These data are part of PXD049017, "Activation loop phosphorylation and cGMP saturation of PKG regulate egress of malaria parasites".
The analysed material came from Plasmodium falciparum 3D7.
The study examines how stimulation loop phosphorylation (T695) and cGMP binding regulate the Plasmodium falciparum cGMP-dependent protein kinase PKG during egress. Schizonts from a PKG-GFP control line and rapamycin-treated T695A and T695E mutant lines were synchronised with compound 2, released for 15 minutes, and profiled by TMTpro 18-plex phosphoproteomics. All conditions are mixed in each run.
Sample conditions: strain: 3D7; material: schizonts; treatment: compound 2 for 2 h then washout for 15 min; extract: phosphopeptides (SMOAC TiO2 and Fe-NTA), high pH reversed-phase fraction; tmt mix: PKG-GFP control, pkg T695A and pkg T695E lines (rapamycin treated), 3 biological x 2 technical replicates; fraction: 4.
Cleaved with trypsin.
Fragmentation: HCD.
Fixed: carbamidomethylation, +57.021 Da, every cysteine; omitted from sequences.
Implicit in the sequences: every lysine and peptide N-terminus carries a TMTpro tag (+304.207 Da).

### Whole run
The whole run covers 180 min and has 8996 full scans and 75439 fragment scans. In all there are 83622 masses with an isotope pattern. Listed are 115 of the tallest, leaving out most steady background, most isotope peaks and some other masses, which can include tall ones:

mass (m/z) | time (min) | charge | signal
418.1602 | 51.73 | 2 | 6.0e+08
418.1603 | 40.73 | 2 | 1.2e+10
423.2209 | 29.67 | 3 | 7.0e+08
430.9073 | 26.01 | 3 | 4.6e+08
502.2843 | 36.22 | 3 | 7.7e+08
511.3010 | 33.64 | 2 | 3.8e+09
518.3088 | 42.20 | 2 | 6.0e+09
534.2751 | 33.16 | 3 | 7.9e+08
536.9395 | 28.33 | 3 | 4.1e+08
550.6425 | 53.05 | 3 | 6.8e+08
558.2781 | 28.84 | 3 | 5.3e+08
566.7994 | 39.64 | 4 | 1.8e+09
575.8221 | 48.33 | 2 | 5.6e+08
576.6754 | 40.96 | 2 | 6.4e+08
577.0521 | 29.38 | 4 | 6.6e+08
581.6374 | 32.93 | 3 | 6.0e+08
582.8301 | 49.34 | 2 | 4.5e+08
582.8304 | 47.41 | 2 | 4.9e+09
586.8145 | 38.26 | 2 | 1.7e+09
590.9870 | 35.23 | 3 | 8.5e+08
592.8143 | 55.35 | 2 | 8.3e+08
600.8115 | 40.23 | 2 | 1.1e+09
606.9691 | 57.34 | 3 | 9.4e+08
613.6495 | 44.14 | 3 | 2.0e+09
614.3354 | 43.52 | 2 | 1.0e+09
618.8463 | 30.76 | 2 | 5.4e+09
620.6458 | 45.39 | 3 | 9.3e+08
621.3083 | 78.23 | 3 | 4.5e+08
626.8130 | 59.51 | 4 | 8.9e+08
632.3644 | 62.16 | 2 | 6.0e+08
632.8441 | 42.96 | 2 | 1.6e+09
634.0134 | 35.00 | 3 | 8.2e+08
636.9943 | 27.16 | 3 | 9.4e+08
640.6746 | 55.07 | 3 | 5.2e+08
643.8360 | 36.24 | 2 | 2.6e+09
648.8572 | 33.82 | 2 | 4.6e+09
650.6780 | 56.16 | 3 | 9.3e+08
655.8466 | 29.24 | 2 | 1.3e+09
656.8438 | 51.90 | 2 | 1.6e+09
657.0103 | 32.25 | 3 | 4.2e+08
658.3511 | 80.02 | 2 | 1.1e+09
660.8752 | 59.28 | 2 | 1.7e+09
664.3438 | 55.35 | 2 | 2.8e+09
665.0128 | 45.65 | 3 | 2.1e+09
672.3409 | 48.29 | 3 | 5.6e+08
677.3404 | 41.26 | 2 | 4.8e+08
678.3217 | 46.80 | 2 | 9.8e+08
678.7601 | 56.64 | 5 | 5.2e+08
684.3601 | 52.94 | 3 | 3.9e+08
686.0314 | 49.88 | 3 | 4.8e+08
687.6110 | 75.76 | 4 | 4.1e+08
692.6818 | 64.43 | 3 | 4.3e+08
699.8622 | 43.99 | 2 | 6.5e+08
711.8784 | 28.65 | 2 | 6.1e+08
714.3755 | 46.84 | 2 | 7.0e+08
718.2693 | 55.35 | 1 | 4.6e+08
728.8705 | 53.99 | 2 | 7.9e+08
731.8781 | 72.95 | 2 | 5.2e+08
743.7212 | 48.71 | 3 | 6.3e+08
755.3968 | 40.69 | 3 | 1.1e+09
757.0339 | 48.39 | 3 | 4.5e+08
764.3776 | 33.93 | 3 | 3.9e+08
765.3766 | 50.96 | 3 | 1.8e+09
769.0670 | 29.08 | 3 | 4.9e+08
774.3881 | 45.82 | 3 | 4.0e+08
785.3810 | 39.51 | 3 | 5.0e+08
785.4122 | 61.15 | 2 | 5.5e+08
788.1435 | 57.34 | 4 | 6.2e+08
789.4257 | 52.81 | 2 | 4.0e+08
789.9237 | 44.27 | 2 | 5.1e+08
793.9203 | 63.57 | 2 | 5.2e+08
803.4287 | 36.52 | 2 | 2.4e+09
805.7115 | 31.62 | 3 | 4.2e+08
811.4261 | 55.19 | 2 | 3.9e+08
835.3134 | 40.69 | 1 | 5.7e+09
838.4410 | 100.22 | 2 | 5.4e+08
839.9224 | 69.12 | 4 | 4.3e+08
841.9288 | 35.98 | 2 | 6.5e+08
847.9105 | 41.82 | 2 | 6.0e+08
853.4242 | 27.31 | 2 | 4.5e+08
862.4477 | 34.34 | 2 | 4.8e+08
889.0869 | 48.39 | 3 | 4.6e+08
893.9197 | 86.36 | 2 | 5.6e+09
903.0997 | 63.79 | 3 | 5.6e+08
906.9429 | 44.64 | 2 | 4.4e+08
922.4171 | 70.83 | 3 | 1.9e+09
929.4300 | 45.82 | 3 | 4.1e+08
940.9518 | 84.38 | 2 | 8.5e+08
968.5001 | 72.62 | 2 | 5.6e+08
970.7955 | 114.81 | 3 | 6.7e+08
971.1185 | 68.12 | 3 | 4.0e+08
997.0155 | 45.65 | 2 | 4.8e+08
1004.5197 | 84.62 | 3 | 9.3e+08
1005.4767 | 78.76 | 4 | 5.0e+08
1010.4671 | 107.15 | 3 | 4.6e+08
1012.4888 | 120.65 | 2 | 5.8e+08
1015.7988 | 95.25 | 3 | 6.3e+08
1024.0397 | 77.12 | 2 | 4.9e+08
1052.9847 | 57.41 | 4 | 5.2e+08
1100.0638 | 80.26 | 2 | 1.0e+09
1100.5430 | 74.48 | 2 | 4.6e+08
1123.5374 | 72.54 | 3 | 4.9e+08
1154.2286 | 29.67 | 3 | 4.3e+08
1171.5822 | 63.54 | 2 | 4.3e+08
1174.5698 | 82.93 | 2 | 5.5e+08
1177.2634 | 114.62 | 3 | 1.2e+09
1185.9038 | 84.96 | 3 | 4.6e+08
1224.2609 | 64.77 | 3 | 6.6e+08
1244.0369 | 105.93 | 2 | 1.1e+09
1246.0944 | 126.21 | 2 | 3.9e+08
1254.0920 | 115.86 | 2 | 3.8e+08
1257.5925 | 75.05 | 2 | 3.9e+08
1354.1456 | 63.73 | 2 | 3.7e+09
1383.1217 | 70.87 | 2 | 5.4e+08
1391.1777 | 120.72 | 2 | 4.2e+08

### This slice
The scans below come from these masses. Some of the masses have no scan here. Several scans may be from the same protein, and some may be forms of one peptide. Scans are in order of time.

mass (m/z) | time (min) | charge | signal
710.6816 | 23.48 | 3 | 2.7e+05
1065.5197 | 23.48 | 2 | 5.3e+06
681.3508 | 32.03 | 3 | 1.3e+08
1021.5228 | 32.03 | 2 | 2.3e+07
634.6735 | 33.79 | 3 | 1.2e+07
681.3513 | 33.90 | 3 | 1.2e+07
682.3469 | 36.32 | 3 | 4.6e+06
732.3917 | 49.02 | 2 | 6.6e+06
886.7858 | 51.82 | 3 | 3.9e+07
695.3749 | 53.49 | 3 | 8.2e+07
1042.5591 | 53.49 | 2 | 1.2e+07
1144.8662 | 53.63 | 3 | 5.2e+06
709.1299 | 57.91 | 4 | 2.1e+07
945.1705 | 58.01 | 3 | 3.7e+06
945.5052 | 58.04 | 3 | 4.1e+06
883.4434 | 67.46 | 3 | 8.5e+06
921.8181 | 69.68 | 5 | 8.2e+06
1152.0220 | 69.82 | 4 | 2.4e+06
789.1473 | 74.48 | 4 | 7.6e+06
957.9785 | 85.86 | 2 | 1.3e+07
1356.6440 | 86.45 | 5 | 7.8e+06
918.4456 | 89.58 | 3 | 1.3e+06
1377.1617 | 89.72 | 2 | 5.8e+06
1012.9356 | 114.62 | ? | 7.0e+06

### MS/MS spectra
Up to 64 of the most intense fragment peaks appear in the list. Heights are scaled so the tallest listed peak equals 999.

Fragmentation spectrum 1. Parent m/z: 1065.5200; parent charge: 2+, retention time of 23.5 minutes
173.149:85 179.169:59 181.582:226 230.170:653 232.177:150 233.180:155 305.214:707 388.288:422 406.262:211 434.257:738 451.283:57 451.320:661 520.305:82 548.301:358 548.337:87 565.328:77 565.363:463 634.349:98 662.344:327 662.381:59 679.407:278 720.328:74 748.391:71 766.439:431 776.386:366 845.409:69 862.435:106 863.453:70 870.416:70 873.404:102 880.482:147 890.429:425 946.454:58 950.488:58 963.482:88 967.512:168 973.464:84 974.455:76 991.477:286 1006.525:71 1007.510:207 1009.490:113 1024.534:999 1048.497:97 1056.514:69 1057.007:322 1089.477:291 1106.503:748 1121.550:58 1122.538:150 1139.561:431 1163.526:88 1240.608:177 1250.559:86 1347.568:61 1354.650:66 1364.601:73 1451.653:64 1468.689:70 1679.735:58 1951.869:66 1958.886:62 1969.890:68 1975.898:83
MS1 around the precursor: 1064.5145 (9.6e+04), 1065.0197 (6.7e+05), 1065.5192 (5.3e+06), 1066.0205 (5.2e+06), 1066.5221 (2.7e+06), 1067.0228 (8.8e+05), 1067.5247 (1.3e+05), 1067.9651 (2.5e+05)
Assignments: 451.32 is y1 +K; 565.36 is y2 +N; 679.41 is y3 +N; 766.44 is y4 +S; 880.48 is y5 +N; 967.51 is y6 +S; 1024.53 is y7 +G; 1139.56 is y8 +N(deam); 1240.61 is y9 +T; 1354.65 is y10 +N; 1468.69 is y11 +N; 434.26 is b1 +E; 548.30 is b2 +N; 662.34 is b3 +N; 776.39 is b4 +N; 890.43 is b5 +N; 991.48 is b6 +T; 1106.50 is b7 +N(deam); 1163.53 is b8 +G; 1250.56 is b9 +S; 1364.60 is b10 +N; 548.34 is y2-NH3; 662.38 is y3-NH3; 863.45 is y5-NH3; 950.49 is y6-NH3; 1006.53 is y7-H2O; 1007.51 is y7-NH3; 1121.55 is y8-H2O; 1122.54 is y8-NH3; 873.40 is b5-NH3; 973.46 is b6-H2O; 974.46 is b6-NH3; 1089.48 is b7-NH3; 1347.57 is b10-NH3; 406.26 is a1; 520.31 is a2; 634.35 is a3; 748.39 is a4; 862.44 is a5; 963.48 is a6; 1056.51 is p-H2O^2; 1057.01 is p-NH3^2; 305.21 is intact tag
Sequences that fit:
1. ENNNNTN(deam)GSNSNNK	99%
Source protein: KHDC4/BBP-like KH-domain type I domain-containing protein (PF3D7_0510100, Q8I403)

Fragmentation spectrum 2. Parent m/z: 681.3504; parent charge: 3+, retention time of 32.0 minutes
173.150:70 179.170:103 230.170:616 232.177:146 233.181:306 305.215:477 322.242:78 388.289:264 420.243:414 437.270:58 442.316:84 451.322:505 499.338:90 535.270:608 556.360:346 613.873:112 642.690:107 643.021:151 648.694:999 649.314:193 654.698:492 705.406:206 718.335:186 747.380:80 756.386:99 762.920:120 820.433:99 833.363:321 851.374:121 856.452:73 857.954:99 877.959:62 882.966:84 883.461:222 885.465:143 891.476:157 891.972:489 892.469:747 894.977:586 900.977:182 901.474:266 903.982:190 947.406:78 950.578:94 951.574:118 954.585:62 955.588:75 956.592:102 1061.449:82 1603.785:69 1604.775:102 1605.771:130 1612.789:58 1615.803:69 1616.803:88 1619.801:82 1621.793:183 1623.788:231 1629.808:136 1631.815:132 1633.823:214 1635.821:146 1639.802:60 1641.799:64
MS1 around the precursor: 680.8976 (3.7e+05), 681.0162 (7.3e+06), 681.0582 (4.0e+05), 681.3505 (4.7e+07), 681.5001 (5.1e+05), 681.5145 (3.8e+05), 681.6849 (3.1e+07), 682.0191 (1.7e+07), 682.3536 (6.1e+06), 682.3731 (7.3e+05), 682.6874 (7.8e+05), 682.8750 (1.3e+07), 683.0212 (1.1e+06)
Assignments: 451.32 is y1 +K; 442.32 is y2^2 +K; 499.34 is y3^2 +N; 556.36 is y4^2 +N; 613.87 is y5^2 +D; 420.24 is b1 +D; 535.27 is b2 +D; 649.31 is b3 +N; 705.41 is y7-H3PO4^2; 1605.77 is y8-NH3; 762.92 is y8-H3PO4^2; 718.34 is b4-H3PO4; 833.36 is b5-H3PO4; 947.41 is b6-H3PO4; 1061.45 is b7-H3PO4; 747.38 is b8-H3PO4^2; 648.69 is p-H3PO4^3; 305.22 is intact tag
Sequences that fit:
1. DDNS(ph)DNNKK	99%
Source protein: Ran-specific GTPase-activating protein 1, putative (PF3D7_0419600, Q76NN6)

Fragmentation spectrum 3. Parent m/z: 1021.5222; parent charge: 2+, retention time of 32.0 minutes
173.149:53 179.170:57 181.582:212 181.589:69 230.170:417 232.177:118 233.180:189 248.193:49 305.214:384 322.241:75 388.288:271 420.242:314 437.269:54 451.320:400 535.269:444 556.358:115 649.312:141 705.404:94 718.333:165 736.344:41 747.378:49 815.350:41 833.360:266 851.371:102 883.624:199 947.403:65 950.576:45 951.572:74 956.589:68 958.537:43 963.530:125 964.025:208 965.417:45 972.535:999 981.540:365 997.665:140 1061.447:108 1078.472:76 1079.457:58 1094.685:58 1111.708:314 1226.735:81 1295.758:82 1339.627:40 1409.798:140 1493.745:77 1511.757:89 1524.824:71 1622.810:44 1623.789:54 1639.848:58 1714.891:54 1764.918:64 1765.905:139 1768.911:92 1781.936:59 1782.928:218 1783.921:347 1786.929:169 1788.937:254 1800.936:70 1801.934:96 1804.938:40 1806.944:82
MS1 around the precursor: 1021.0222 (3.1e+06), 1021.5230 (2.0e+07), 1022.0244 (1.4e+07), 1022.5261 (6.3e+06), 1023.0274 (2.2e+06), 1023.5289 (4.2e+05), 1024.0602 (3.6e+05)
The same neutral mass as scan 2, in a different charge state and at about the same time. Shared peaks include scan 2's b1, b2, b3, y1 and y4^2.
Assignments: 451.32 is y1 +K; 883.62 is y2 +K; 997.67 is y3 +N; 1111.71 is y4 +N; 556.36 is y4^2; 1226.74 is y5 +D; 1622.81 is y8 +DNS(ph); 420.24 is b1 +D; 535.27 is b2 +D; 649.31 is b3 +N; 1094.69 is y4-NH3; 1295.76 is y6-H3PO4; 1409.80 is y7-H3PO4; 705.40 is y7-H3PO4^2; 1524.82 is y8-H3PO4; 718.33 is b4-H3PO4; 833.36 is b5-H3PO4; 947.40 is b6-H3PO4; 1061.45 is b7-H3PO4; 1493.75 is b8-H3PO4; 747.38 is b8-H3PO4^2; 972.54 is p-H3PO4^2; 305.21 is intact tag
Sequences that fit:
1. DDNS(ph)DNNKK	99%
Source protein: Ran-specific GTPase-activating protein 1, putative (PF3D7_0419600, Q76NN6)

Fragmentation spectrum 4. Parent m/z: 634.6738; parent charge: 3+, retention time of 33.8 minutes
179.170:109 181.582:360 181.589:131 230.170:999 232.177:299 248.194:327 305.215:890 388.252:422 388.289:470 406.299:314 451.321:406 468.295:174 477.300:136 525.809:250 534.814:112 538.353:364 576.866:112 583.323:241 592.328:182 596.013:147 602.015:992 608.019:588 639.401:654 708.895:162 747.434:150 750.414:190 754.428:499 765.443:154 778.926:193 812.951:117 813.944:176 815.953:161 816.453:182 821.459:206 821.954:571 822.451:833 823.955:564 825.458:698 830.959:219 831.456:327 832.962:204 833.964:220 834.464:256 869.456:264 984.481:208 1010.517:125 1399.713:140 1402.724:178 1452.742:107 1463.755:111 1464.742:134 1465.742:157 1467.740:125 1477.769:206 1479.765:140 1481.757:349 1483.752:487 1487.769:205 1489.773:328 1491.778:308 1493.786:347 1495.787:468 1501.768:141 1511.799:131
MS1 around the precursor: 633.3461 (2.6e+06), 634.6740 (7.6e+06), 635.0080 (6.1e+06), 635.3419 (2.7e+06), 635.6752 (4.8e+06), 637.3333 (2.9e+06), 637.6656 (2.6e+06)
Assignments: 451.32 is y1 +K; 538.35 is y2 +S; 639.40 is y3 +T; 754.43 is y4 +D; 869.46 is y5 +D; 984.48 is y6 +D; 708.90 is y7^2 +K; 468.30 is b3-H3PO4^2; 525.81 is b4-H3PO4^2; 583.32 is b5-H3PO4^2; 602.02 is p-H3PO4^3; 305.22 is intact tag
Sequences that fit:
1. T(ph)KDDDTSK	99%
Source protein: Ran-specific GTPase-activating protein 1, putative (PF3D7_0419600, Q76NN6)

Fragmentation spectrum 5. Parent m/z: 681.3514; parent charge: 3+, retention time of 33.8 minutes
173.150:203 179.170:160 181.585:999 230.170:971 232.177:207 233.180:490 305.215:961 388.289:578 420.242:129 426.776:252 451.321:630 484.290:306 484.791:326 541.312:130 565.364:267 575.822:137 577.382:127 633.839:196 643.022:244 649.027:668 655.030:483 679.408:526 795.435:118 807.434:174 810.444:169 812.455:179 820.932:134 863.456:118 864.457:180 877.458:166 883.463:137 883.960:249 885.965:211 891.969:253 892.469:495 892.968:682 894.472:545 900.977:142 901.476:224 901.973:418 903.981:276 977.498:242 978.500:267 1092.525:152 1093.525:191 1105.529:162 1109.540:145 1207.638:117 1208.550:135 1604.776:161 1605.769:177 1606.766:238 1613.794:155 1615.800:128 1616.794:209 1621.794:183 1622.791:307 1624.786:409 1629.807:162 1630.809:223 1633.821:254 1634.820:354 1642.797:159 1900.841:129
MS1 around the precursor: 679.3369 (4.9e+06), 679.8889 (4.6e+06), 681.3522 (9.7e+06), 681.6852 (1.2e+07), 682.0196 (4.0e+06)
Assignments: 451.32 is y1 +K; 565.36 is y2 +N; 679.41 is y3 +N; 426.78 is b2^2 +KD; 484.29 is b3^2 +D; 541.31 is b4^2 +N; 863.46 is y5-H3PO4; 977.50 is y6-H3PO4; 1092.53 is y7-H3PO4; 575.82 is b5-H3PO4^2; 305.22 is intact tag; 484.79 is b3^2 M+1; 978.50 is y6-H3PO4 M+1; 1093.53 is y7-H3PO4 M+1
Sequences that fit:
1. KDDNS(ph)DNNK	90%
Source protein: Ran-specific GTPase-activating protein 1, putative (PF3D7_0419600, Q76NN6)

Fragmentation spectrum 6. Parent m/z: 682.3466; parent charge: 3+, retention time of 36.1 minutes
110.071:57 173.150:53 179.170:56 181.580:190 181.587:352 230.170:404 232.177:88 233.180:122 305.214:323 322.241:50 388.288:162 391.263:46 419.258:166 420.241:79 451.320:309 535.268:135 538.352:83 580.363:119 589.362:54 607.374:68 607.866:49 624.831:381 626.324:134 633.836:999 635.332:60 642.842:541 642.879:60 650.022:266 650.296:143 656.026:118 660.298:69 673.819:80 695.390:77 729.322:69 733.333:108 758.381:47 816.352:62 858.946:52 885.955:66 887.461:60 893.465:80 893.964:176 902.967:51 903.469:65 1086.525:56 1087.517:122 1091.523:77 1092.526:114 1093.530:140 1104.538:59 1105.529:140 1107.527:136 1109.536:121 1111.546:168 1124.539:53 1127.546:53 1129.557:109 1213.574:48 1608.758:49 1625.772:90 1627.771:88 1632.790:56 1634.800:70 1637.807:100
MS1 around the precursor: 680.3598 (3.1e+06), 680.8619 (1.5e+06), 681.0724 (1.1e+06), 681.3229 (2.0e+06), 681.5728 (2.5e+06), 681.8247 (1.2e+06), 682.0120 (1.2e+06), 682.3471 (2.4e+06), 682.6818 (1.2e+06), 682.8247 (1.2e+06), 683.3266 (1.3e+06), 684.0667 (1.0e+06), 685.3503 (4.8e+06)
Assignments: 451.32 is y1 +K; 580.36 is y2 +E; 695.39 is y3 +D; 607.87 is y5^2 +SK; 420.24 is b1 +D; 535.27 is b2 +D; 650.30 is b3 +D; 733.33 is b7^2; 1608.76 is y8-NH3; 305.21 is intact tag
Sequences that fit:
1. DDDT(ph)SKDEK	85%
2. DDDTS(ph)KDEK	5%
Source protein: Ran-specific GTPase-activating protein 1, putative (PF3D7_0419600, Q76NN6)

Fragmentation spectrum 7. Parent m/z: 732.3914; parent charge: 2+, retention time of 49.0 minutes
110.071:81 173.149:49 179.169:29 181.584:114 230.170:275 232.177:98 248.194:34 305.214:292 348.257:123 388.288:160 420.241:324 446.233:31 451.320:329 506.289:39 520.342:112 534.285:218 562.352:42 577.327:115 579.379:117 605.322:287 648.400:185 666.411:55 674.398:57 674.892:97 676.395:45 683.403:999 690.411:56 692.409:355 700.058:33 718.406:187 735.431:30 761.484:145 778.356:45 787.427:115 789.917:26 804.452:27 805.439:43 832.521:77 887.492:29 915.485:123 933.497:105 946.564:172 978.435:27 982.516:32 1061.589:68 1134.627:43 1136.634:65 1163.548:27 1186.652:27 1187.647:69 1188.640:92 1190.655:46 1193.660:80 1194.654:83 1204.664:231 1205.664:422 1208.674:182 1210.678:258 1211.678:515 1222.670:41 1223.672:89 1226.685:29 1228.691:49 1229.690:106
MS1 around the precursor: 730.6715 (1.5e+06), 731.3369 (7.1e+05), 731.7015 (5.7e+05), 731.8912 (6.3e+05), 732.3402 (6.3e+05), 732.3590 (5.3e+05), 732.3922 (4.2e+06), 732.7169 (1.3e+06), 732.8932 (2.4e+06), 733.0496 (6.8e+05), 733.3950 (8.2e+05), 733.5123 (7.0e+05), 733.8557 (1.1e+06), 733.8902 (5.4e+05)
Assignments: 451.32 is y1 +K; 579.38 is y2 +Q; 420.24 is b1 +D; 534.29 is b2 +N; 605.32 is b3 +A; 718.41 is b4 +L; 562.35 is y2-NH3; 648.40 is y3-H3PO4; 761.48 is y4-H3PO4; 832.52 is y5-H3PO4; 946.56 is y6-H3PO4; 787.43 is b5-H3PO4; 915.49 is b6-H3PO4; 506.29 is a2; 577.33 is a3; 690.41 is a4; 683.40 is p-H3PO4^2; 305.21 is intact tag
Sequences that fit:
1. DNALS(ph)QK	99%
Source protein: KHDC4/BBP-like KH-domain type I domain-containing protein (PF3D7_0510100, Q8I403)

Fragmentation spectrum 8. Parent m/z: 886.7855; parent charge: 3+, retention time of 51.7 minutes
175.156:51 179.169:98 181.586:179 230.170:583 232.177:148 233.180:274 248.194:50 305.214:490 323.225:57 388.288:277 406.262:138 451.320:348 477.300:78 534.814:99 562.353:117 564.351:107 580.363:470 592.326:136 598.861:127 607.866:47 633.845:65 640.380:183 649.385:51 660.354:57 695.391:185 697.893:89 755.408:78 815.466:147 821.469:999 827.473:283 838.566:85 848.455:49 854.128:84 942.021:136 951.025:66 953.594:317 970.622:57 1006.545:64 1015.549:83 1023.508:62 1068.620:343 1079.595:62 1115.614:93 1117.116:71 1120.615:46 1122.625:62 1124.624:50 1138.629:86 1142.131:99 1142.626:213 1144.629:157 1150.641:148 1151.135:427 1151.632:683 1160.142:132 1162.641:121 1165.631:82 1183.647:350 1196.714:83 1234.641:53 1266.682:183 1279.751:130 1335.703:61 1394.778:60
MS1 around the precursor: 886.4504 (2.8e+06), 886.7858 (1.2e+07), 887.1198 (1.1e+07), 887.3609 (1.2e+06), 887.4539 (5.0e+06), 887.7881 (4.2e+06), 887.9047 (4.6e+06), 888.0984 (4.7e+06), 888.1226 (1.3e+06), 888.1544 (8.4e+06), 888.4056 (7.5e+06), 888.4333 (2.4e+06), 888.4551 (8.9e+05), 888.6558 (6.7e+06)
Relative to scan 6, this peptide measures about 613.32 Da heavier. The peaks in common include that scan's y1, y2 and y3.
Assignments: 451.32 is y1 +K; 580.36 is y2 +E; 695.39 is y3 +D; 564.35 is y4^2 +K; 406.26 is b1 +T; 838.57 is b2 +K; 953.59 is b3 +D; 477.30 is b3^2; 1068.62 is b4 +D; 534.81 is b4^2; 1183.65 is b5 +D; 592.33 is b5^2; 562.35 is y2-H2O; 1196.71 is y5-H3PO4; 598.86 is y5-H3PO4^2; 1165.63 is b5-H2O; 1266.68 is b6-H3PO4; 633.85 is b6-H3PO4^2; 854.13 is p-H3PO4^3; 305.21 is intact tag
Sequences that fit:
1. TKDDDT(ph)S(ph)KDEK	99%
Source protein: Ran-specific GTPase-activating protein 1, putative (PF3D7_0419600, Q76NN6)

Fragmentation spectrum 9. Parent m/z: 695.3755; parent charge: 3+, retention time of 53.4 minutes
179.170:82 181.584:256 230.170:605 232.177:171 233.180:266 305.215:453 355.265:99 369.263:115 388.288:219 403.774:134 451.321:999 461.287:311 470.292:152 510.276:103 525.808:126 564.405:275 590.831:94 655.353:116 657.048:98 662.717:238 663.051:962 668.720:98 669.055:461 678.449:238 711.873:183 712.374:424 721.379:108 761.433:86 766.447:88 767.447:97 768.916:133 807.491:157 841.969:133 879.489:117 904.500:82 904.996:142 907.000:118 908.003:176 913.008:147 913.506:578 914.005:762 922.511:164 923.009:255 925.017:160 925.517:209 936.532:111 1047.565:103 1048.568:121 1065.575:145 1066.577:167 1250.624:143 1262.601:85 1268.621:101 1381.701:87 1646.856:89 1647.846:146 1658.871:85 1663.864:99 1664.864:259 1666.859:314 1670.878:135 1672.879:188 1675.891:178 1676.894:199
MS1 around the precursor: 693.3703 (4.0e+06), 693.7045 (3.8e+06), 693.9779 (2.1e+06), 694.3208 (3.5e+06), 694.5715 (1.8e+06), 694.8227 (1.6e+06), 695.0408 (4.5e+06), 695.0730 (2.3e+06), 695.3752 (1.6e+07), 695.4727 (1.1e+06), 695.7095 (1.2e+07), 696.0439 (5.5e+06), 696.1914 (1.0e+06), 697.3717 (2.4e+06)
Assignments: 451.32 is y1 +K; 564.41 is y2 +I; 678.45 is y3 +N; 807.49 is y4 +E; 936.53 is y5 +E; 1065.58 is y6 +E; 369.26 is b1^2 +K; 510.28 is b3^2 +S(ph)D; 1047.57 is y6-H2O; 403.77 is b2-H3PO4^2; 461.29 is b3-H3PO4^2; 525.81 is b4-H3PO4^2; 711.87 is b7-H3PO4^2; 662.72 is p-H3PO4^3; 305.22 is intact tag; 1048.57 is y6-H2O M+1; 1066.58 is y6 M+1
Sequences that fit:
1. KS(ph)DEEENIK	99%
Source protein: Ran-specific GTPase-activating protein 1, putative (PF3D7_0419600, Q76NN6)

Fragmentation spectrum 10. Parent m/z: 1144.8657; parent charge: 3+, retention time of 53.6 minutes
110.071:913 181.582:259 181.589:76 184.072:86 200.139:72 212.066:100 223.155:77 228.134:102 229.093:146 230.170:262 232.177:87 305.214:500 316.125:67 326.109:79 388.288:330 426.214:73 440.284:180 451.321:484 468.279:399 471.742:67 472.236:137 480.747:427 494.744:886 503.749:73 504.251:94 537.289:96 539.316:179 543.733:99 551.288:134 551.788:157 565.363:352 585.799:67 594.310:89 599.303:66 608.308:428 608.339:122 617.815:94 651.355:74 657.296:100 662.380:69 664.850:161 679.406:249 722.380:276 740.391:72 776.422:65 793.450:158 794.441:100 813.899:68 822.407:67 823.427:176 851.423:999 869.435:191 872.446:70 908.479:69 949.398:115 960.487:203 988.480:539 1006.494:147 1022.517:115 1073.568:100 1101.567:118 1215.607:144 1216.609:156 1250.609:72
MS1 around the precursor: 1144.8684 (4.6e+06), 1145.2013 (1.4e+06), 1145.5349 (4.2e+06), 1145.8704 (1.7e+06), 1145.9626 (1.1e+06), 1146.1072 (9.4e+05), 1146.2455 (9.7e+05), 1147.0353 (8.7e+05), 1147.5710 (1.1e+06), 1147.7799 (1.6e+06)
Assignments: 451.32 is y1 +K; 960.49 is y5; 480.75 is y5^2; 1073.57 is y6 +I; 537.29 is y6^2; 468.28 is b1 +Y; 664.85 is b5^2; 471.74 is y5-H2O^2; 472.24 is y5-NH3^2; 1215.61 is y7-H2O; 608.31 is y7-H2O^2; 440.28 is a1; 1216.61 is y7-H2O M+1
Sequences that fit:
1. YS(ph)FNKFNSFNDM(ox)CINDIS(ph)K	40%
2. YSFNKFNS(ph)FNDM(ox)CINDIS(ph)K	10%
3. something unlisted	50%
Source protein: KHDC4/BBP-like KH-domain type I domain-containing protein (PF3D7_0510100, Q8I403), if the peptide is right

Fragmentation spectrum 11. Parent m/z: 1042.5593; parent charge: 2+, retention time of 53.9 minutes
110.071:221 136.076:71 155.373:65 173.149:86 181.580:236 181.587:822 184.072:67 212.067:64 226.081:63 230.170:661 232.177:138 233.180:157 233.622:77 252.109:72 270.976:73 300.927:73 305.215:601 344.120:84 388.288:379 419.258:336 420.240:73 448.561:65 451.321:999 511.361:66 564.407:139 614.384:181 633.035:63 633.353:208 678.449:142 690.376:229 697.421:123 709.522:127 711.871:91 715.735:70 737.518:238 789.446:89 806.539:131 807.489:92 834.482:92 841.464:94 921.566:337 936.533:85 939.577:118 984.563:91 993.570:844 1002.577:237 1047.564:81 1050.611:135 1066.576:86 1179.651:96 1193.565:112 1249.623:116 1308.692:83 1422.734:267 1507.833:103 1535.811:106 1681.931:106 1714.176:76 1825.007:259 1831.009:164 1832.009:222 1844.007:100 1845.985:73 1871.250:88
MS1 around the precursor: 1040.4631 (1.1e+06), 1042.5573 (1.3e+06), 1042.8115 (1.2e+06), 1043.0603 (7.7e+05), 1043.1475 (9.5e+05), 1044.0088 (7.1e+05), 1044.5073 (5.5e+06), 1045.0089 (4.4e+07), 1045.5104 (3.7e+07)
Same neutral mass as scan 9, at another charge. The peaks in common include that scan's y1, y2, y3, y4 and y5.
Assignments: 451.32 is y1 +K; 564.41 is y2 +I; 678.45 is y3 +N; 807.49 is y4 +E; 936.53 is y5 +E; 737.52 is b1 +K; 1047.56 is y6-H2O; 1249.62 is y8-H3PO4; 806.54 is b2-H3PO4; 921.57 is b3-H3PO4; 1050.61 is b4-H3PO4; 1179.65 is b5-H3PO4; 1308.69 is b6-H3PO4; 1422.73 is b7-H3PO4; 711.87 is b7-H3PO4^2; 1535.81 is b8-H3PO4; 709.52 is a1; 993.57 is p-H3PO4^2; 305.22 is intact tag
Sequences that fit:
1. KS(ph)DEEENIK	99%
Source protein: Ran-specific GTPase-activating protein 1, putative (PF3D7_0419600, Q76NN6)

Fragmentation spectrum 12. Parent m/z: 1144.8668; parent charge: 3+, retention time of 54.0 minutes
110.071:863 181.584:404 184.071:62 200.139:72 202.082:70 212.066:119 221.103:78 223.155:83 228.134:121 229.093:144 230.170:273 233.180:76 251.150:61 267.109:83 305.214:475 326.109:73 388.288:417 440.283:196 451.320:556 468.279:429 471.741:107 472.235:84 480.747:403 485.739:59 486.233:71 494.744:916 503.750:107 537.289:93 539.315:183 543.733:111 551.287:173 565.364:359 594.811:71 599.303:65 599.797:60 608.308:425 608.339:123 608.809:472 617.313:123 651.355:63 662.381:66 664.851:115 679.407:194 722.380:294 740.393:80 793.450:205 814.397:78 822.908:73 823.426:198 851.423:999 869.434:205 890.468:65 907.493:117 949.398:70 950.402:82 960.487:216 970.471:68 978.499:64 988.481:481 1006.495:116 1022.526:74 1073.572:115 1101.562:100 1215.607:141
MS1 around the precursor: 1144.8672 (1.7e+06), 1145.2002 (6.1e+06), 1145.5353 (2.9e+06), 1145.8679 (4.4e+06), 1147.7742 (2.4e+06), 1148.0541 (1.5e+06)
Assignments: 451.32 is y1 +K; 960.49 is y5; 480.75 is y5^2; 1073.57 is y6 +I; 537.29 is y6^2; 617.31 is y7^2 +C; 468.28 is b1 +Y; 664.85 is b5^2; 471.74 is y5-H2O^2; 472.24 is y5-NH3^2; 1215.61 is y7-H2O; 608.31 is y7-H2O^2; 440.28 is a1; 608.81 is y7-H2O^2 M+1
Sequences that fit:
1. YS(ph)FNKFNSFNDM(ox)CINDIS(ph)K	30%
2. YSFNKFNS(ph)FNDM(ox)CINDIS(ph)K	15%
3. something unlisted	55%
Source protein: KHDC4/BBP-like KH-domain type I domain-containing protein (PF3D7_0510100, Q8I403), if the peptide is right

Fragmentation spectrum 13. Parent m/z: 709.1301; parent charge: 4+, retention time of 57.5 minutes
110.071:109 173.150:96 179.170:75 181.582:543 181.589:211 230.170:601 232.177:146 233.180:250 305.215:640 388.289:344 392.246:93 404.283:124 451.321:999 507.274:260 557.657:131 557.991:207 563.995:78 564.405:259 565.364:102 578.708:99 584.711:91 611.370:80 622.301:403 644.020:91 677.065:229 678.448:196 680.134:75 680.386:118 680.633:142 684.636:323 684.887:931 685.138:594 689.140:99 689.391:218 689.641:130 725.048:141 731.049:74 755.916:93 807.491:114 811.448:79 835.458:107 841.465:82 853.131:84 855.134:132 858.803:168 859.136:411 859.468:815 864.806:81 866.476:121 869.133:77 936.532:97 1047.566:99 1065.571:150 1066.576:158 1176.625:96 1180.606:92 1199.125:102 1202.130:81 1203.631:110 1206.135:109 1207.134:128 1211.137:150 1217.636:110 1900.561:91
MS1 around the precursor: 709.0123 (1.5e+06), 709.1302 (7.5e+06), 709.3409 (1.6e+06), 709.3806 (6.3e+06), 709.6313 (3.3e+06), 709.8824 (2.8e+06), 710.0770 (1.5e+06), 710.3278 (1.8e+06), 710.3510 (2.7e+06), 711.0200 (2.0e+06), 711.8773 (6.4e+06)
Compared with scan 9, this peptide measures about 749.39 Da heavier. The peaks in common include scan 9's y1, y2, y3, y4, y5 and y6.
Assignments: 451.32 is y1 +K; 564.41 is y2 +I; 678.45 is y3 +N; 807.49 is y4 +E; 936.53 is y5 +E; 1065.57 is y6 +E; 1180.61 is y7 +D; 392.25 is b1 +S; 507.27 is b2 +D; 622.30 is b3 +D; 1047.57 is y6-H2O; 841.47 is y9-H3PO4^2; 684.64 is p-H3PO4^4; 305.22 is intact tag; 684.89 is p-H3PO4^4 M+1; 685.14 is p-H3PO4^4 M+2; 1066.58 is y6 M+1
Sequences that fit:
1. SDDKKS(ph)DEEENIK	99%
Source protein: Ran-specific GTPase-activating protein 1, putative (PF3D7_0419600, Q76NN6)

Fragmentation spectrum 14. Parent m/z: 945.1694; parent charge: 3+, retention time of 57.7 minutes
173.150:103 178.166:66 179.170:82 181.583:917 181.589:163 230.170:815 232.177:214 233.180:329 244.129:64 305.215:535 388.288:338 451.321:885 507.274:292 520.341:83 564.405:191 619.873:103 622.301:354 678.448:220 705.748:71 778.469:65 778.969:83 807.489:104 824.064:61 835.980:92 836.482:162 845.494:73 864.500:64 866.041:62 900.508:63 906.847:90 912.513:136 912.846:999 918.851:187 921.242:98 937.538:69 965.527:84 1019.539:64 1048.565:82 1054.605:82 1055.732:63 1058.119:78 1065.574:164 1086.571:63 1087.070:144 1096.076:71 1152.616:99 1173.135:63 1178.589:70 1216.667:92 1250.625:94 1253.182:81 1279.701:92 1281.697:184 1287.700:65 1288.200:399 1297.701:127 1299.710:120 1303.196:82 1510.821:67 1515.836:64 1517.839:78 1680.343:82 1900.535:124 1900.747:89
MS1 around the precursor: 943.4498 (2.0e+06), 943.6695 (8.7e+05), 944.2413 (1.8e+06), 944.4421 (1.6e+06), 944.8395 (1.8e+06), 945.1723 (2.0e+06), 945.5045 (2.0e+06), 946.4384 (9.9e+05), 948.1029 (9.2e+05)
Same neutral mass as scan 13, at another charge and at about the same time. Shared peaks include scan 13's b2, b3, y1, y2, y3, y4 and y6.
Assignments: 451.32 is y1 +K; 564.41 is y2 +I; 678.45 is y3 +N; 807.49 is y4 +E; 1065.57 is y6 +EE; 507.27 is b2 +SD; 622.30 is b3 +D; 1054.61 is b4 +K; 778.47 is b6-H3PO4^2; 835.98 is b7-H3PO4^2; 900.51 is b8-H3PO4^2; 1086.57 is b11-H3PO4^2; 912.51 is p-H3PO4^3; 305.22 is intact tag; 778.97 is b6-H3PO4^2 M+1; 836.48 is b7-H3PO4^2 M+1; 1087.07 is b11-H3PO4^2 M+1
Sequences that fit:
1. SDDKKS(ph)DEEENIK	99%
Source protein: Ran-specific GTPase-activating protein 1, putative (PF3D7_0419600, Q76NN6)

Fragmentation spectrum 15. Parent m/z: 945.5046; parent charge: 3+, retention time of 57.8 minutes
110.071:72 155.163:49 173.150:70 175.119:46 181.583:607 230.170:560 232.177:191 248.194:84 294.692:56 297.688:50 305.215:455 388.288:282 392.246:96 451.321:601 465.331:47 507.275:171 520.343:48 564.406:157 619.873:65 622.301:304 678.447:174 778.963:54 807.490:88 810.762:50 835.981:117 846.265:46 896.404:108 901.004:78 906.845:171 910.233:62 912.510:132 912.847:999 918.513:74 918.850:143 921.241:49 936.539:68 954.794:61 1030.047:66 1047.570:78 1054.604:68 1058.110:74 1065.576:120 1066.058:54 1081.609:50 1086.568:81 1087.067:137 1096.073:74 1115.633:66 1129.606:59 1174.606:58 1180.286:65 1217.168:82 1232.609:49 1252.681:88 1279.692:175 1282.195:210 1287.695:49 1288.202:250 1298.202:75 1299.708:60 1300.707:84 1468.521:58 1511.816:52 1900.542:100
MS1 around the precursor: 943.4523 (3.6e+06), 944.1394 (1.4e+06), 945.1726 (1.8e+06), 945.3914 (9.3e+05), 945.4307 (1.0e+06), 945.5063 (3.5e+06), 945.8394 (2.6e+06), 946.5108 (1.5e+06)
Assignments: 451.32 is y1 +K; 564.41 is y2 +I; 678.45 is y3 +N; 807.49 is y4 +E; 936.54 is y5 +E; 1065.58 is y6 +E; 392.25 is b1 +S; 507.28 is b2 +D; 622.30 is b3 +D; 1054.60 is b4 +K; 1047.57 is y6-H2O; 835.98 is b7-H3PO4^2; 1086.57 is b11-H3PO4^2; 912.51 is p-H3PO4^3; 305.22 is intact tag; 912.85 is p-H3PO4^3 M+1; 1087.07 is b11-H3PO4^2 M+1
Sequences that fit:
1. SDDKKS(ph)DEEENIK selected as M+1	99%
Source protein: Ran-specific GTPase-activating protein 1, putative (PF3D7_0419600, Q76NN6)

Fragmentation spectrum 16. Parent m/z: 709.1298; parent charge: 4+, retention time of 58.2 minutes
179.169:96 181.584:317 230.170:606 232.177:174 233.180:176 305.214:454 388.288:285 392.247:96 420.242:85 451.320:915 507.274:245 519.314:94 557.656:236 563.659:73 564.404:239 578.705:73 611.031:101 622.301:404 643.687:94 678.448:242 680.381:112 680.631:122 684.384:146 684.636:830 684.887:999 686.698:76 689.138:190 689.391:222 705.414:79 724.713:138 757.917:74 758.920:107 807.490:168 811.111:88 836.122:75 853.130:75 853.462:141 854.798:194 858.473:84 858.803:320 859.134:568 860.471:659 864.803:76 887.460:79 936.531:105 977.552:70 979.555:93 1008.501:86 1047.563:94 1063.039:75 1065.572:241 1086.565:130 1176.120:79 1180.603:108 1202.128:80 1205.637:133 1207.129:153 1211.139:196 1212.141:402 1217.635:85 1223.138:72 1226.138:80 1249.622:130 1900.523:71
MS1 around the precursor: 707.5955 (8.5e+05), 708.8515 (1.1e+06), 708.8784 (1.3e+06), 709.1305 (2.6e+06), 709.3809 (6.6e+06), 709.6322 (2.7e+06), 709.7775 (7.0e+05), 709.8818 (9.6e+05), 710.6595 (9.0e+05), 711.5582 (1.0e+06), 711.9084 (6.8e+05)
The same precursor as scan 13. Shared peaks include scan 13's b3, y1, y2, y3, y4, y5, y6 and y7.
Assignments: 451.32 is y1 +K; 564.40 is y2 +I; 678.45 is y3 +N; 807.49 is y4 +E; 936.53 is y5 +E; 1065.57 is y6 +E; 1180.60 is y7 +D; 392.25 is b1 +S; 507.27 is b2 +D; 622.30 is b3 +D; 1047.56 is y6-H2O; 1249.62 is y8-H3PO4; 1086.57 is b11-H3PO4^2; 684.64 is p-H3PO4^4; 305.21 is intact tag; 684.89 is p-H3PO4^4 M+1
Sequences that fit:
1. SDDKKS(ph)DEEENIK	99%
Source protein: Ran-specific GTPase-activating protein 1, putative (PF3D7_0419600, Q76NN6)

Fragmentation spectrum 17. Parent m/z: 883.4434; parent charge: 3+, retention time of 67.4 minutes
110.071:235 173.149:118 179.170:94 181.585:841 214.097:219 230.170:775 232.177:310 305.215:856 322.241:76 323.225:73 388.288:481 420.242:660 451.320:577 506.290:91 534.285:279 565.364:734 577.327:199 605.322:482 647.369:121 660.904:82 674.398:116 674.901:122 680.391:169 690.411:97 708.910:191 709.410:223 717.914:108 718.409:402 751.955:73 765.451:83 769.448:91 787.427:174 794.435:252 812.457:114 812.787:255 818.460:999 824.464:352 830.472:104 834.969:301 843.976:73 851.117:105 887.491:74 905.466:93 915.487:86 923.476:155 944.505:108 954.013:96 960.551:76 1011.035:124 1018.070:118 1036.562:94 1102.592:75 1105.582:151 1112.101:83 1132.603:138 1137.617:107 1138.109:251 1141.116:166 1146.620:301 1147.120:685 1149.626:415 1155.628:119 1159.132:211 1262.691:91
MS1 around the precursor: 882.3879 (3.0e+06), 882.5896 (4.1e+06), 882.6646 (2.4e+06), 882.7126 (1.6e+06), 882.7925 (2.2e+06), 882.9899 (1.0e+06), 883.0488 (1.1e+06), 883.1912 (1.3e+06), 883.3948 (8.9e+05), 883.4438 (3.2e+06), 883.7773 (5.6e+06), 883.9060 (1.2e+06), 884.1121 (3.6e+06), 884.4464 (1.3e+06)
Compared with scan 7, the neutral mass is about 1184.54 Da heavier. Shared peaks include that scan's b1, b2, b3, b4 and y1.
Assignments: 451.32 is y1 +K; 565.36 is y2 +N; 680.39 is y3 +D; 794.44 is y4 +N; 923.48 is y5 +E; 1036.56 is y6 +I; 420.24 is b1 +D; 534.29 is b2 +N; 605.32 is b3 +A; 718.41 is b4 +L; 905.47 is y5-H2O; 1105.58 is y7-H3PO4; 769.45 is y8-H3PO4^2; 787.43 is b5-H3PO4; 915.49 is b6-H3PO4; 674.40 is b7-H3PO4^2; 506.29 is a2; 577.33 is a3; 690.41 is a4; 305.22 is intact tag; 674.90 is b7-H3PO4^2 M+1
Sequences that fit:
1. DNALS(ph)QKS(ph)IENDNK	99%
Source protein: KHDC4/BBP-like KH-domain type I domain-containing protein (PF3D7_0510100, Q8I403)

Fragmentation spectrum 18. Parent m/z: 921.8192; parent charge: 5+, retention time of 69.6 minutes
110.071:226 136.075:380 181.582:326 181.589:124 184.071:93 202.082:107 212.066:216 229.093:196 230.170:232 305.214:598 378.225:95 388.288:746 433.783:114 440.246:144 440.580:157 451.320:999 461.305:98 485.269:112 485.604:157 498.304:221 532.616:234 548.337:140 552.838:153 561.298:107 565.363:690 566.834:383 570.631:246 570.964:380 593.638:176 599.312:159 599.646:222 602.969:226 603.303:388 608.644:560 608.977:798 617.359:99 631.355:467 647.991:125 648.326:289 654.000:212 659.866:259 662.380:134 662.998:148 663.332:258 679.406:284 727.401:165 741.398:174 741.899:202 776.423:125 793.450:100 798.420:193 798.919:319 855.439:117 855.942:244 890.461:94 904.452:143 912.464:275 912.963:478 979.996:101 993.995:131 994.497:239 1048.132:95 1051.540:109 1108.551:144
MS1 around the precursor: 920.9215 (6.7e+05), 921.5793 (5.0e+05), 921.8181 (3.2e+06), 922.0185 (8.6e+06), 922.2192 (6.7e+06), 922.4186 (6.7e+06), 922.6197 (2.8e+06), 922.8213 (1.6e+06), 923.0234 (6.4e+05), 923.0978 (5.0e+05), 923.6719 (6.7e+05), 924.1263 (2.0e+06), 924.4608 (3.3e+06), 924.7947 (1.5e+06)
Assignments: 451.32 is y1 +K; 565.36 is y2 +N; 679.41 is y3 +N; 793.45 is y4 +N; 433.78 is b2^2 +KE; 498.30 is b3^2 +E; 566.83 is b4^2 +H; 378.23 is b4^3; 631.36 is b5^2 +E; 659.87 is b6^2 +G; 440.25 is b6^3; 741.40 is b7^2 +Y; 798.42 is b8^2 +N; 532.62 is b8^3; 855.44 is b9^2 +N; 570.63 is b9^3; 912.46 is b10^2 +N; 608.64 is b10^3; 994.00 is b11^2 +Y; 663.00 is b11^3; 548.34 is y2-NH3; 662.38 is y3-NH3; 776.42 is y4-NH3; 890.46 is y5-NH3; 184.07 is internal SN-H2O; 202.08 is internal SN; 229.09 is internal NN; 110.07 is imm(H); 136.08 is imm(Y); 305.21 is intact tag; 440.58 is b6^3 M+1; 570.96 is b9^3 M+1; 608.98 is b10^3 M+1; 663.33 is b11^3 M+1; 741.90 is b7^2 M+1; 798.92 is b8^2 M+1; 912.96 is b10^2 M+1; 994.50 is b11^2 M+1
Sequences that fit:
1. KEEHEGYNNNYIDNDY(ph)NDHSDNIESNNNNK	40%
2. KEEHEGYNNNYIDNDYNDHSDNIES(ph)NNNNK	25%
3. KEEHEGYNNNYIDNDYNDHS(ph)DNIESNNNNK	15%
4. something unlisted	20%
Source protein: KHDC4/BBP-like KH-domain type I domain-containing protein (PF3D7_0510100, Q8I403)

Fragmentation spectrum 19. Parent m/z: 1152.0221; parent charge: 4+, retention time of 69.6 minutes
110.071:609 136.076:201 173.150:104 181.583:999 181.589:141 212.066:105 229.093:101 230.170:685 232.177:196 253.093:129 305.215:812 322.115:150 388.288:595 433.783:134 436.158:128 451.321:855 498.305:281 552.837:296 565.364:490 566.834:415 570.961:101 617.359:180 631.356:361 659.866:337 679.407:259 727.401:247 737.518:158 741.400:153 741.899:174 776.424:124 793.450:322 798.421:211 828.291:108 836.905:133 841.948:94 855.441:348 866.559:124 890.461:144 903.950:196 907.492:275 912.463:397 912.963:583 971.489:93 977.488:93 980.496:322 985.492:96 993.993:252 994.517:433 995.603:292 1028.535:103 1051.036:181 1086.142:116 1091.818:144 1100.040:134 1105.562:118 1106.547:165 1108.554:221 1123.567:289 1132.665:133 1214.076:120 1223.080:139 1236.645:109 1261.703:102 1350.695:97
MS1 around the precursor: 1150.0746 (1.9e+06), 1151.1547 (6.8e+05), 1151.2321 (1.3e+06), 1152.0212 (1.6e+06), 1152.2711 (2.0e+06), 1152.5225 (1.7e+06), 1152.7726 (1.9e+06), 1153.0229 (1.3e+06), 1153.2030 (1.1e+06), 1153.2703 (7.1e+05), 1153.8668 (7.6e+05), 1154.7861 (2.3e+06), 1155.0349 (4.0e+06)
Assignments: 451.32 is y1 +K; 565.36 is y2 +N; 679.41 is y3 +N; 793.45 is y4 +N; 907.49 is y5 +N; 994.52 is y6 +S; 1123.57 is y7 +E; 1236.65 is y8 +I; 1350.70 is y9 +N; 737.52 is b1 +K; 866.56 is b2 +E; 433.78 is b2^2; 995.60 is b3 +E; 498.31 is b3^2; 1132.67 is b4 +H; 566.83 is b4^2; 1261.70 is b5 +E; 631.36 is b5^2; 659.87 is b6^2 +G; 741.40 is b7^2 +Y; 798.42 is b8^2 +N; 855.44 is b9^2 +N; 912.46 is b10^2 +N; 993.99 is b11^2 +Y; 776.42 is y4-NH3; 890.46 is y5-NH3; 1105.56 is y7-H2O; 1106.55 is y7-NH3; 903.95 is b10-NH3^2; 1214.08 is b15-NH3^2; 229.09 is internal NN; 253.09 is internal DH; 110.07 is imm(H); 136.08 is imm(Y); 305.22 is intact tag; 741.90 is b7^2 M+1; 912.96 is b10^2 M+1
Sequences that fit:
1. KEEHEGYNNNYIDNDYNDHS(ph)DNIESNNNNK	65%
2. KEEHEGYNNNYIDNDY(ph)NDHSDNIESNNNNK	30%
Source protein: KHDC4/BBP-like KH-domain type I domain-containing protein (PF3D7_0510100, Q8I403)

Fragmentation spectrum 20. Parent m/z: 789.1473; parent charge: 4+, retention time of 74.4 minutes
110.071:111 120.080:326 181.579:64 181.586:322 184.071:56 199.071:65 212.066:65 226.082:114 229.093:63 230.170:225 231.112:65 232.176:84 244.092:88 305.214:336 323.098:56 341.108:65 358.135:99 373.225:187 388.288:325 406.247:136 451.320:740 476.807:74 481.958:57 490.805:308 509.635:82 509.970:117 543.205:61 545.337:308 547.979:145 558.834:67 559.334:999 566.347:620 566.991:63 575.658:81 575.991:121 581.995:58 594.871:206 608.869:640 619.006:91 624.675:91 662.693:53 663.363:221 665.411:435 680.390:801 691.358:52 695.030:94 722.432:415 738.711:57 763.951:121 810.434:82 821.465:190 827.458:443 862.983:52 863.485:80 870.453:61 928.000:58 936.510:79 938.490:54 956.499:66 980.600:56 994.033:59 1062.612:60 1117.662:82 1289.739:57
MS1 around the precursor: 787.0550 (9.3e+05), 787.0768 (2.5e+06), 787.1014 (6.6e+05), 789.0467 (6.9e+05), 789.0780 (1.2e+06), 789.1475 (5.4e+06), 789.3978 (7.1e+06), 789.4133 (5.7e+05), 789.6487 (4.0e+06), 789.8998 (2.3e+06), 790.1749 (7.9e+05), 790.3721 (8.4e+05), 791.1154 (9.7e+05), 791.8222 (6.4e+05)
Assignments: 451.32 is y1 +K; 566.35 is y2 +D; 680.39 is y3 +N; 827.46 is y4 +F; 956.50 is y5 +E; 980.60 is b3 +KNE; 490.81 is b3^2; 1117.66 is b4 +H; 559.33 is b4^2; 373.23 is b4^3; 608.87 is b5^2 +V; 406.25 is b5^3; 665.41 is b6^2 +L; 722.43 is b7^2 +N; 481.96 is b7^3; 870.45 is b9^2 +T(ph)D; 663.36 is y3-NH3; 810.43 is y4-NH3; 938.49 is y5-H2O; 763.95 is b8-H3PO4^2; 821.47 is b9-H3PO4^2; 936.51 is b11-H3PO4^2; 226.08 is internal NE-H2O; 229.09 is internal NN; 244.09 is internal NE; 358.14 is internal ENN; 110.07 is imm(H); 120.08 is imm(F); 305.21 is intact tag
Sequences that fit:
1. KNEHVLNT(ph)DTENNEFNDK	99%
Source protein: KHDC4/BBP-like KH-domain type I domain-containing protein (PF3D7_0510100, Q8I403)

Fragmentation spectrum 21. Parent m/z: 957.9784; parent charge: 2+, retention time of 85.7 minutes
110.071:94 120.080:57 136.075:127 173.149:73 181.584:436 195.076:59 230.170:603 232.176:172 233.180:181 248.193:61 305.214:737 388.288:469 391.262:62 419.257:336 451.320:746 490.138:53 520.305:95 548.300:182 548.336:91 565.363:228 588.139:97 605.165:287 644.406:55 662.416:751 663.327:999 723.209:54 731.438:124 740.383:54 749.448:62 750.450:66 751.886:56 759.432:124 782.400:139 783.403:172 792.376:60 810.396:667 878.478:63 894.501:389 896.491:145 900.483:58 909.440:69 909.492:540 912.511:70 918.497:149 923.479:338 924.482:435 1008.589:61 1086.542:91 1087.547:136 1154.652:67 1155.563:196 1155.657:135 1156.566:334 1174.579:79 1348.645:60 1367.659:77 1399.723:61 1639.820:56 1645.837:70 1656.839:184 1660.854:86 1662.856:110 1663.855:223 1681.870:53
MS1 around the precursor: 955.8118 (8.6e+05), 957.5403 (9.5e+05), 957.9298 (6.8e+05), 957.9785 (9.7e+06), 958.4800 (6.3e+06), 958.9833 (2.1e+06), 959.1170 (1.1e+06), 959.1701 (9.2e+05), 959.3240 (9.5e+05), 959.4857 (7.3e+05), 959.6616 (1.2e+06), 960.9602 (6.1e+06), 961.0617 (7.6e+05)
Assignments: 451.32 is y1 +K; 565.36 is y2 +N; 662.42 is y3 +P; 1367.66 is y8; 419.26 is b1 +N; 548.30 is b2 +E; 663.33 is b3 +D; 810.40 is b4 +F; 923.48 is b5 +I; 1086.54 is b6 +Y; 548.34 is y2-NH3; 644.41 is y3-H2O; 731.44 is y4-H3PO4; 894.50 is y5-H3PO4; 1087.55 is y6-H2O; 1154.65 is y7-H3PO4; 1155.56 is b7-H3PO4; 391.26 is a1; 520.31 is a2; 782.40 is a4; 120.08 is imm(F); 136.08 is imm(Y); 305.21 is intact tag
Sequences that fit:
1. NEDFIYS(ph)PNK	99%
Source protein: KHDC4/BBP-like KH-domain type I domain-containing protein (PF3D7_0510100, Q8I403)

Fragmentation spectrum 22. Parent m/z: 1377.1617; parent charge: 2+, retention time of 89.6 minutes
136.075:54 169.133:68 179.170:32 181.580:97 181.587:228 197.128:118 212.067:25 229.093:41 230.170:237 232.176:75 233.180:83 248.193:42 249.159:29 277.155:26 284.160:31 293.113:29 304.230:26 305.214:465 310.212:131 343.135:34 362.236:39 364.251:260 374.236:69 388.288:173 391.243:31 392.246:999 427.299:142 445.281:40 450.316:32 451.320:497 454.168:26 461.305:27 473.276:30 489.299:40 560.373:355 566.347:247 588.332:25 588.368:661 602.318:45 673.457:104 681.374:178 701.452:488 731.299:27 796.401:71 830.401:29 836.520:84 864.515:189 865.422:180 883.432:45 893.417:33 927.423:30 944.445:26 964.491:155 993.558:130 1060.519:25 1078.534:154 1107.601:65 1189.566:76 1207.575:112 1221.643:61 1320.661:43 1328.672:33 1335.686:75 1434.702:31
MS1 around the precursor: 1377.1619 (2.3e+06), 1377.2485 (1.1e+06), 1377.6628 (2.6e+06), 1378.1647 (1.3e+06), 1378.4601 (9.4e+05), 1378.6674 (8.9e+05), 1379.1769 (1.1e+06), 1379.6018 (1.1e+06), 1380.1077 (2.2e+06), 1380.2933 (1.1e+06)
Assignments: 451.32 is y1 +K; 566.35 is y2 +D; 681.37 is y3 +D; 796.40 is y4 +D; 392.25 is b1 +S; 489.30 is b2 +P; 588.37 is b3 +V; 701.45 is b4 +L; 864.52 is b5 +Y; 993.56 is b6 +E; 1107.60 is b7 +N; 1221.64 is b8 +N; 1335.69 is b9 +N; 865.42 is y5-H3PO4; 964.49 is y6-H3PO4; 1078.53 is y7-H3PO4; 1207.58 is y8-H3PO4; 1320.66 is y9-H3PO4; 1434.70 is y10-H3PO4; 364.25 is a1; 461.31 is a2; 560.37 is a3; 673.46 is a4; 836.52 is a5; 169.13 is internal PV-CO; 197.13 is internal PV; 229.09 is internal NN; 249.16 is internal LY-CO; 277.16 is internal LY; 293.11 is internal YE; 310.21 is internal PVL; 343.14 is internal NNN; 473.28 is internal PVLY; 602.32 is internal PVLYE; 136.08 is imm(Y); 305.21 is intact tag
Sequences that fit:
1. SPVLYENNNIENVS(ph)DDDK	99%
Source protein: KHDC4/BBP-like KH-domain type I domain-containing protein (PF3D7_0510100, Q8I403)

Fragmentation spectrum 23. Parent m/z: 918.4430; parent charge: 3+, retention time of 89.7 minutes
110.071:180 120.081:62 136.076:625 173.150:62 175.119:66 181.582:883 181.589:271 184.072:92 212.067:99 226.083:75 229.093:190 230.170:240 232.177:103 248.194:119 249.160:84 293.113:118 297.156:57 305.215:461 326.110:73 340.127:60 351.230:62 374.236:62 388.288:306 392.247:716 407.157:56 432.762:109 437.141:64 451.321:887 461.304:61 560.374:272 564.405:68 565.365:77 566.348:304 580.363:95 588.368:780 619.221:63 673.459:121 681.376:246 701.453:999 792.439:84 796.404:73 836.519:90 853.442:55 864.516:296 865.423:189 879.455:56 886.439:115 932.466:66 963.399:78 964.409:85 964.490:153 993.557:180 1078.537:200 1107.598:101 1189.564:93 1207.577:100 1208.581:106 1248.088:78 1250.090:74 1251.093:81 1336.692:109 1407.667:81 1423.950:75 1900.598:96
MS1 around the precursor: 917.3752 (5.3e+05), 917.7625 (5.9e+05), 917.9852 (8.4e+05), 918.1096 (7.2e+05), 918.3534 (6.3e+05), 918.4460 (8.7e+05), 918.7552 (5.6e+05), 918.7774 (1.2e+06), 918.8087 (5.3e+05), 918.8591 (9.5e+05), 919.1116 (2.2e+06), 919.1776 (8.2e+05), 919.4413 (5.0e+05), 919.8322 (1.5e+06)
The same neutral mass as scan 22, in a different charge state and at about the same time. The peaks in common include scan 22's b4, b5, b6, b7, y1, y2, y3 and y4.
Assignments: 451.32 is y1 +K; 566.35 is y2 +D; 681.38 is y3 +D; 796.40 is y4 +D; 963.40 is y5 +S(ph); 392.25 is b1 +S; 588.37 is b3 +PV; 701.45 is b4 +L; 864.52 is b5 +Y; 993.56 is b6 +E; 1107.60 is b7 +N; 865.42 is y5-H3PO4; 964.49 is y6-H3PO4; 1078.54 is y7-H3PO4; 1207.58 is y8-H3PO4; 461.30 is a2; 560.37 is a3; 673.46 is a4; 836.52 is a5; 229.09 is internal NN; 293.11 is internal YE; 407.16 is internal YEN; 136.08 is imm(Y); 305.22 is intact tag; 964.41 is y5 M+1; 1208.58 is y8-H3PO4 M+1
Sequences that fit:
1. SPVLYENNNIENVS(ph)DDDK	99%
Source protein: KHDC4/BBP-like KH-domain type I domain-containing protein (PF3D7_0510100, Q8I403)

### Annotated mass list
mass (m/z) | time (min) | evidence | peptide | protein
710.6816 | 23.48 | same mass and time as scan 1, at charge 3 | ENNNNTN(deam)GSNSNNK | KHDC4/BBP-like KH-domain type I domain-containing protein (Q8I403)
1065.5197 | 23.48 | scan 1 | ENNNNTN(deam)GSNSNNK | KHDC4/BBP-like KH-domain type I domain-containing protein (Q8I403)
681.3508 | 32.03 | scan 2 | DDNS(ph)DNNKK | Ran-specific GTPase-activating protein 1, putative (Q76NN6)
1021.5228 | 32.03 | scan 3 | DDNS(ph)DNNKK | Ran-specific GTPase-activating protein 1, putative (Q76NN6)
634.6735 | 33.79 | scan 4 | T(ph)KDDDTSK | Ran-specific GTPase-activating protein 1, putative (Q76NN6)
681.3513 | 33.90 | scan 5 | KDDNS(ph)DNNK | Ran-specific GTPase-activating protein 1, putative (Q76NN6)
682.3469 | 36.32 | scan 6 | DDDT(ph)SKDEK (site uncertain) | Ran-specific GTPase-activating protein 1, putative (Q76NN6)
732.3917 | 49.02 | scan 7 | DNALS(ph)QK | KHDC4/BBP-like KH-domain type I domain-containing protein (Q8I403)
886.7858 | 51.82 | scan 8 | TKDDDT(ph)S(ph)KDEK | Ran-specific GTPase-activating protein 1, putative (Q76NN6)
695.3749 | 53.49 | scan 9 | KS(ph)DEEENIK | Ran-specific GTPase-activating protein 1, putative (Q76NN6)
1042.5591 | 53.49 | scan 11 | KS(ph)DEEENIK | Ran-specific GTPase-activating protein 1, putative (Q76NN6)
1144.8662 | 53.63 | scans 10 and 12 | YS(ph)FNKFNSFNDM(ox)CINDIS(ph)K (only a guess) | KHDC4/BBP-like KH-domain type I domain-containing protein (Q8I403), if the peptide is right
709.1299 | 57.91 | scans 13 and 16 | SDDKKS(ph)DEEENIK | Ran-specific GTPase-activating protein 1, putative (Q76NN6)
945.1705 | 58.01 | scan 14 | SDDKKS(ph)DEEENIK | Ran-specific GTPase-activating protein 1, putative (Q76NN6)
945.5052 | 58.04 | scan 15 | SDDKKS(ph)DEEENIK selected as M+1 | Ran-specific GTPase-activating protein 1, putative (Q76NN6)
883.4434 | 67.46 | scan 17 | DNALS(ph)QKS(ph)IENDNK | KHDC4/BBP-like KH-domain type I domain-containing protein (Q8I403)
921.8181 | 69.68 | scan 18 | KEEHEGYNNNYIDNDY(ph)NDHSDNIESNNNNK (site uncertain) | KHDC4/BBP-like KH-domain type I domain-containing protein (Q8I403)
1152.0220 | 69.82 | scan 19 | KEEHEGYNNNYIDNDYNDHS(ph)DNIESNNNNK (site uncertain) | KHDC4/BBP-like KH-domain type I domain-containing protein (Q8I403)
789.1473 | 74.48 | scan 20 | KNEHVLNT(ph)DTENNEFNDK | KHDC4/BBP-like KH-domain type I domain-containing protein (Q8I403)
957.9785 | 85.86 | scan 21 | NEDFIYS(ph)PNK | KHDC4/BBP-like KH-domain type I domain-containing protein (Q8I403)
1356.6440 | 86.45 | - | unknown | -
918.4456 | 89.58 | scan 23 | SPVLYENNNIENVS(ph)DDDK | KHDC4/BBP-like KH-domain type I domain-containing protein (Q8I403)
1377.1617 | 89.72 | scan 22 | SPVLYENNNIENVS(ph)DDDK | KHDC4/BBP-like KH-domain type I domain-containing protein (Q8I403)
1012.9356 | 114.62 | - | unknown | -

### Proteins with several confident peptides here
- Scans 1, 7, 17, 18, 19, 20, 21, 22 and 23: 7 peptides of KHDC4/BBP-like KH-domain type I domain-containing protein (PF3D7_0510100, Q8I403). These scans cover residues 470-483, 751-780, 835-848, 1209-1226, 1297-1314 and 1351-1360 of its 2535 residues. Scans 10 and 12 may belong here too.
- Scans 2, 3, 4, 5, 6, 8, 9, 11, 13, 14, 15 and 16: 7 peptides of Ran-specific GTPase-activating protein 1, putative (PF3D7_0419600, Q76NN6). These scans cover residues 178-187, 230-240 and 265-277 of its 280 residues.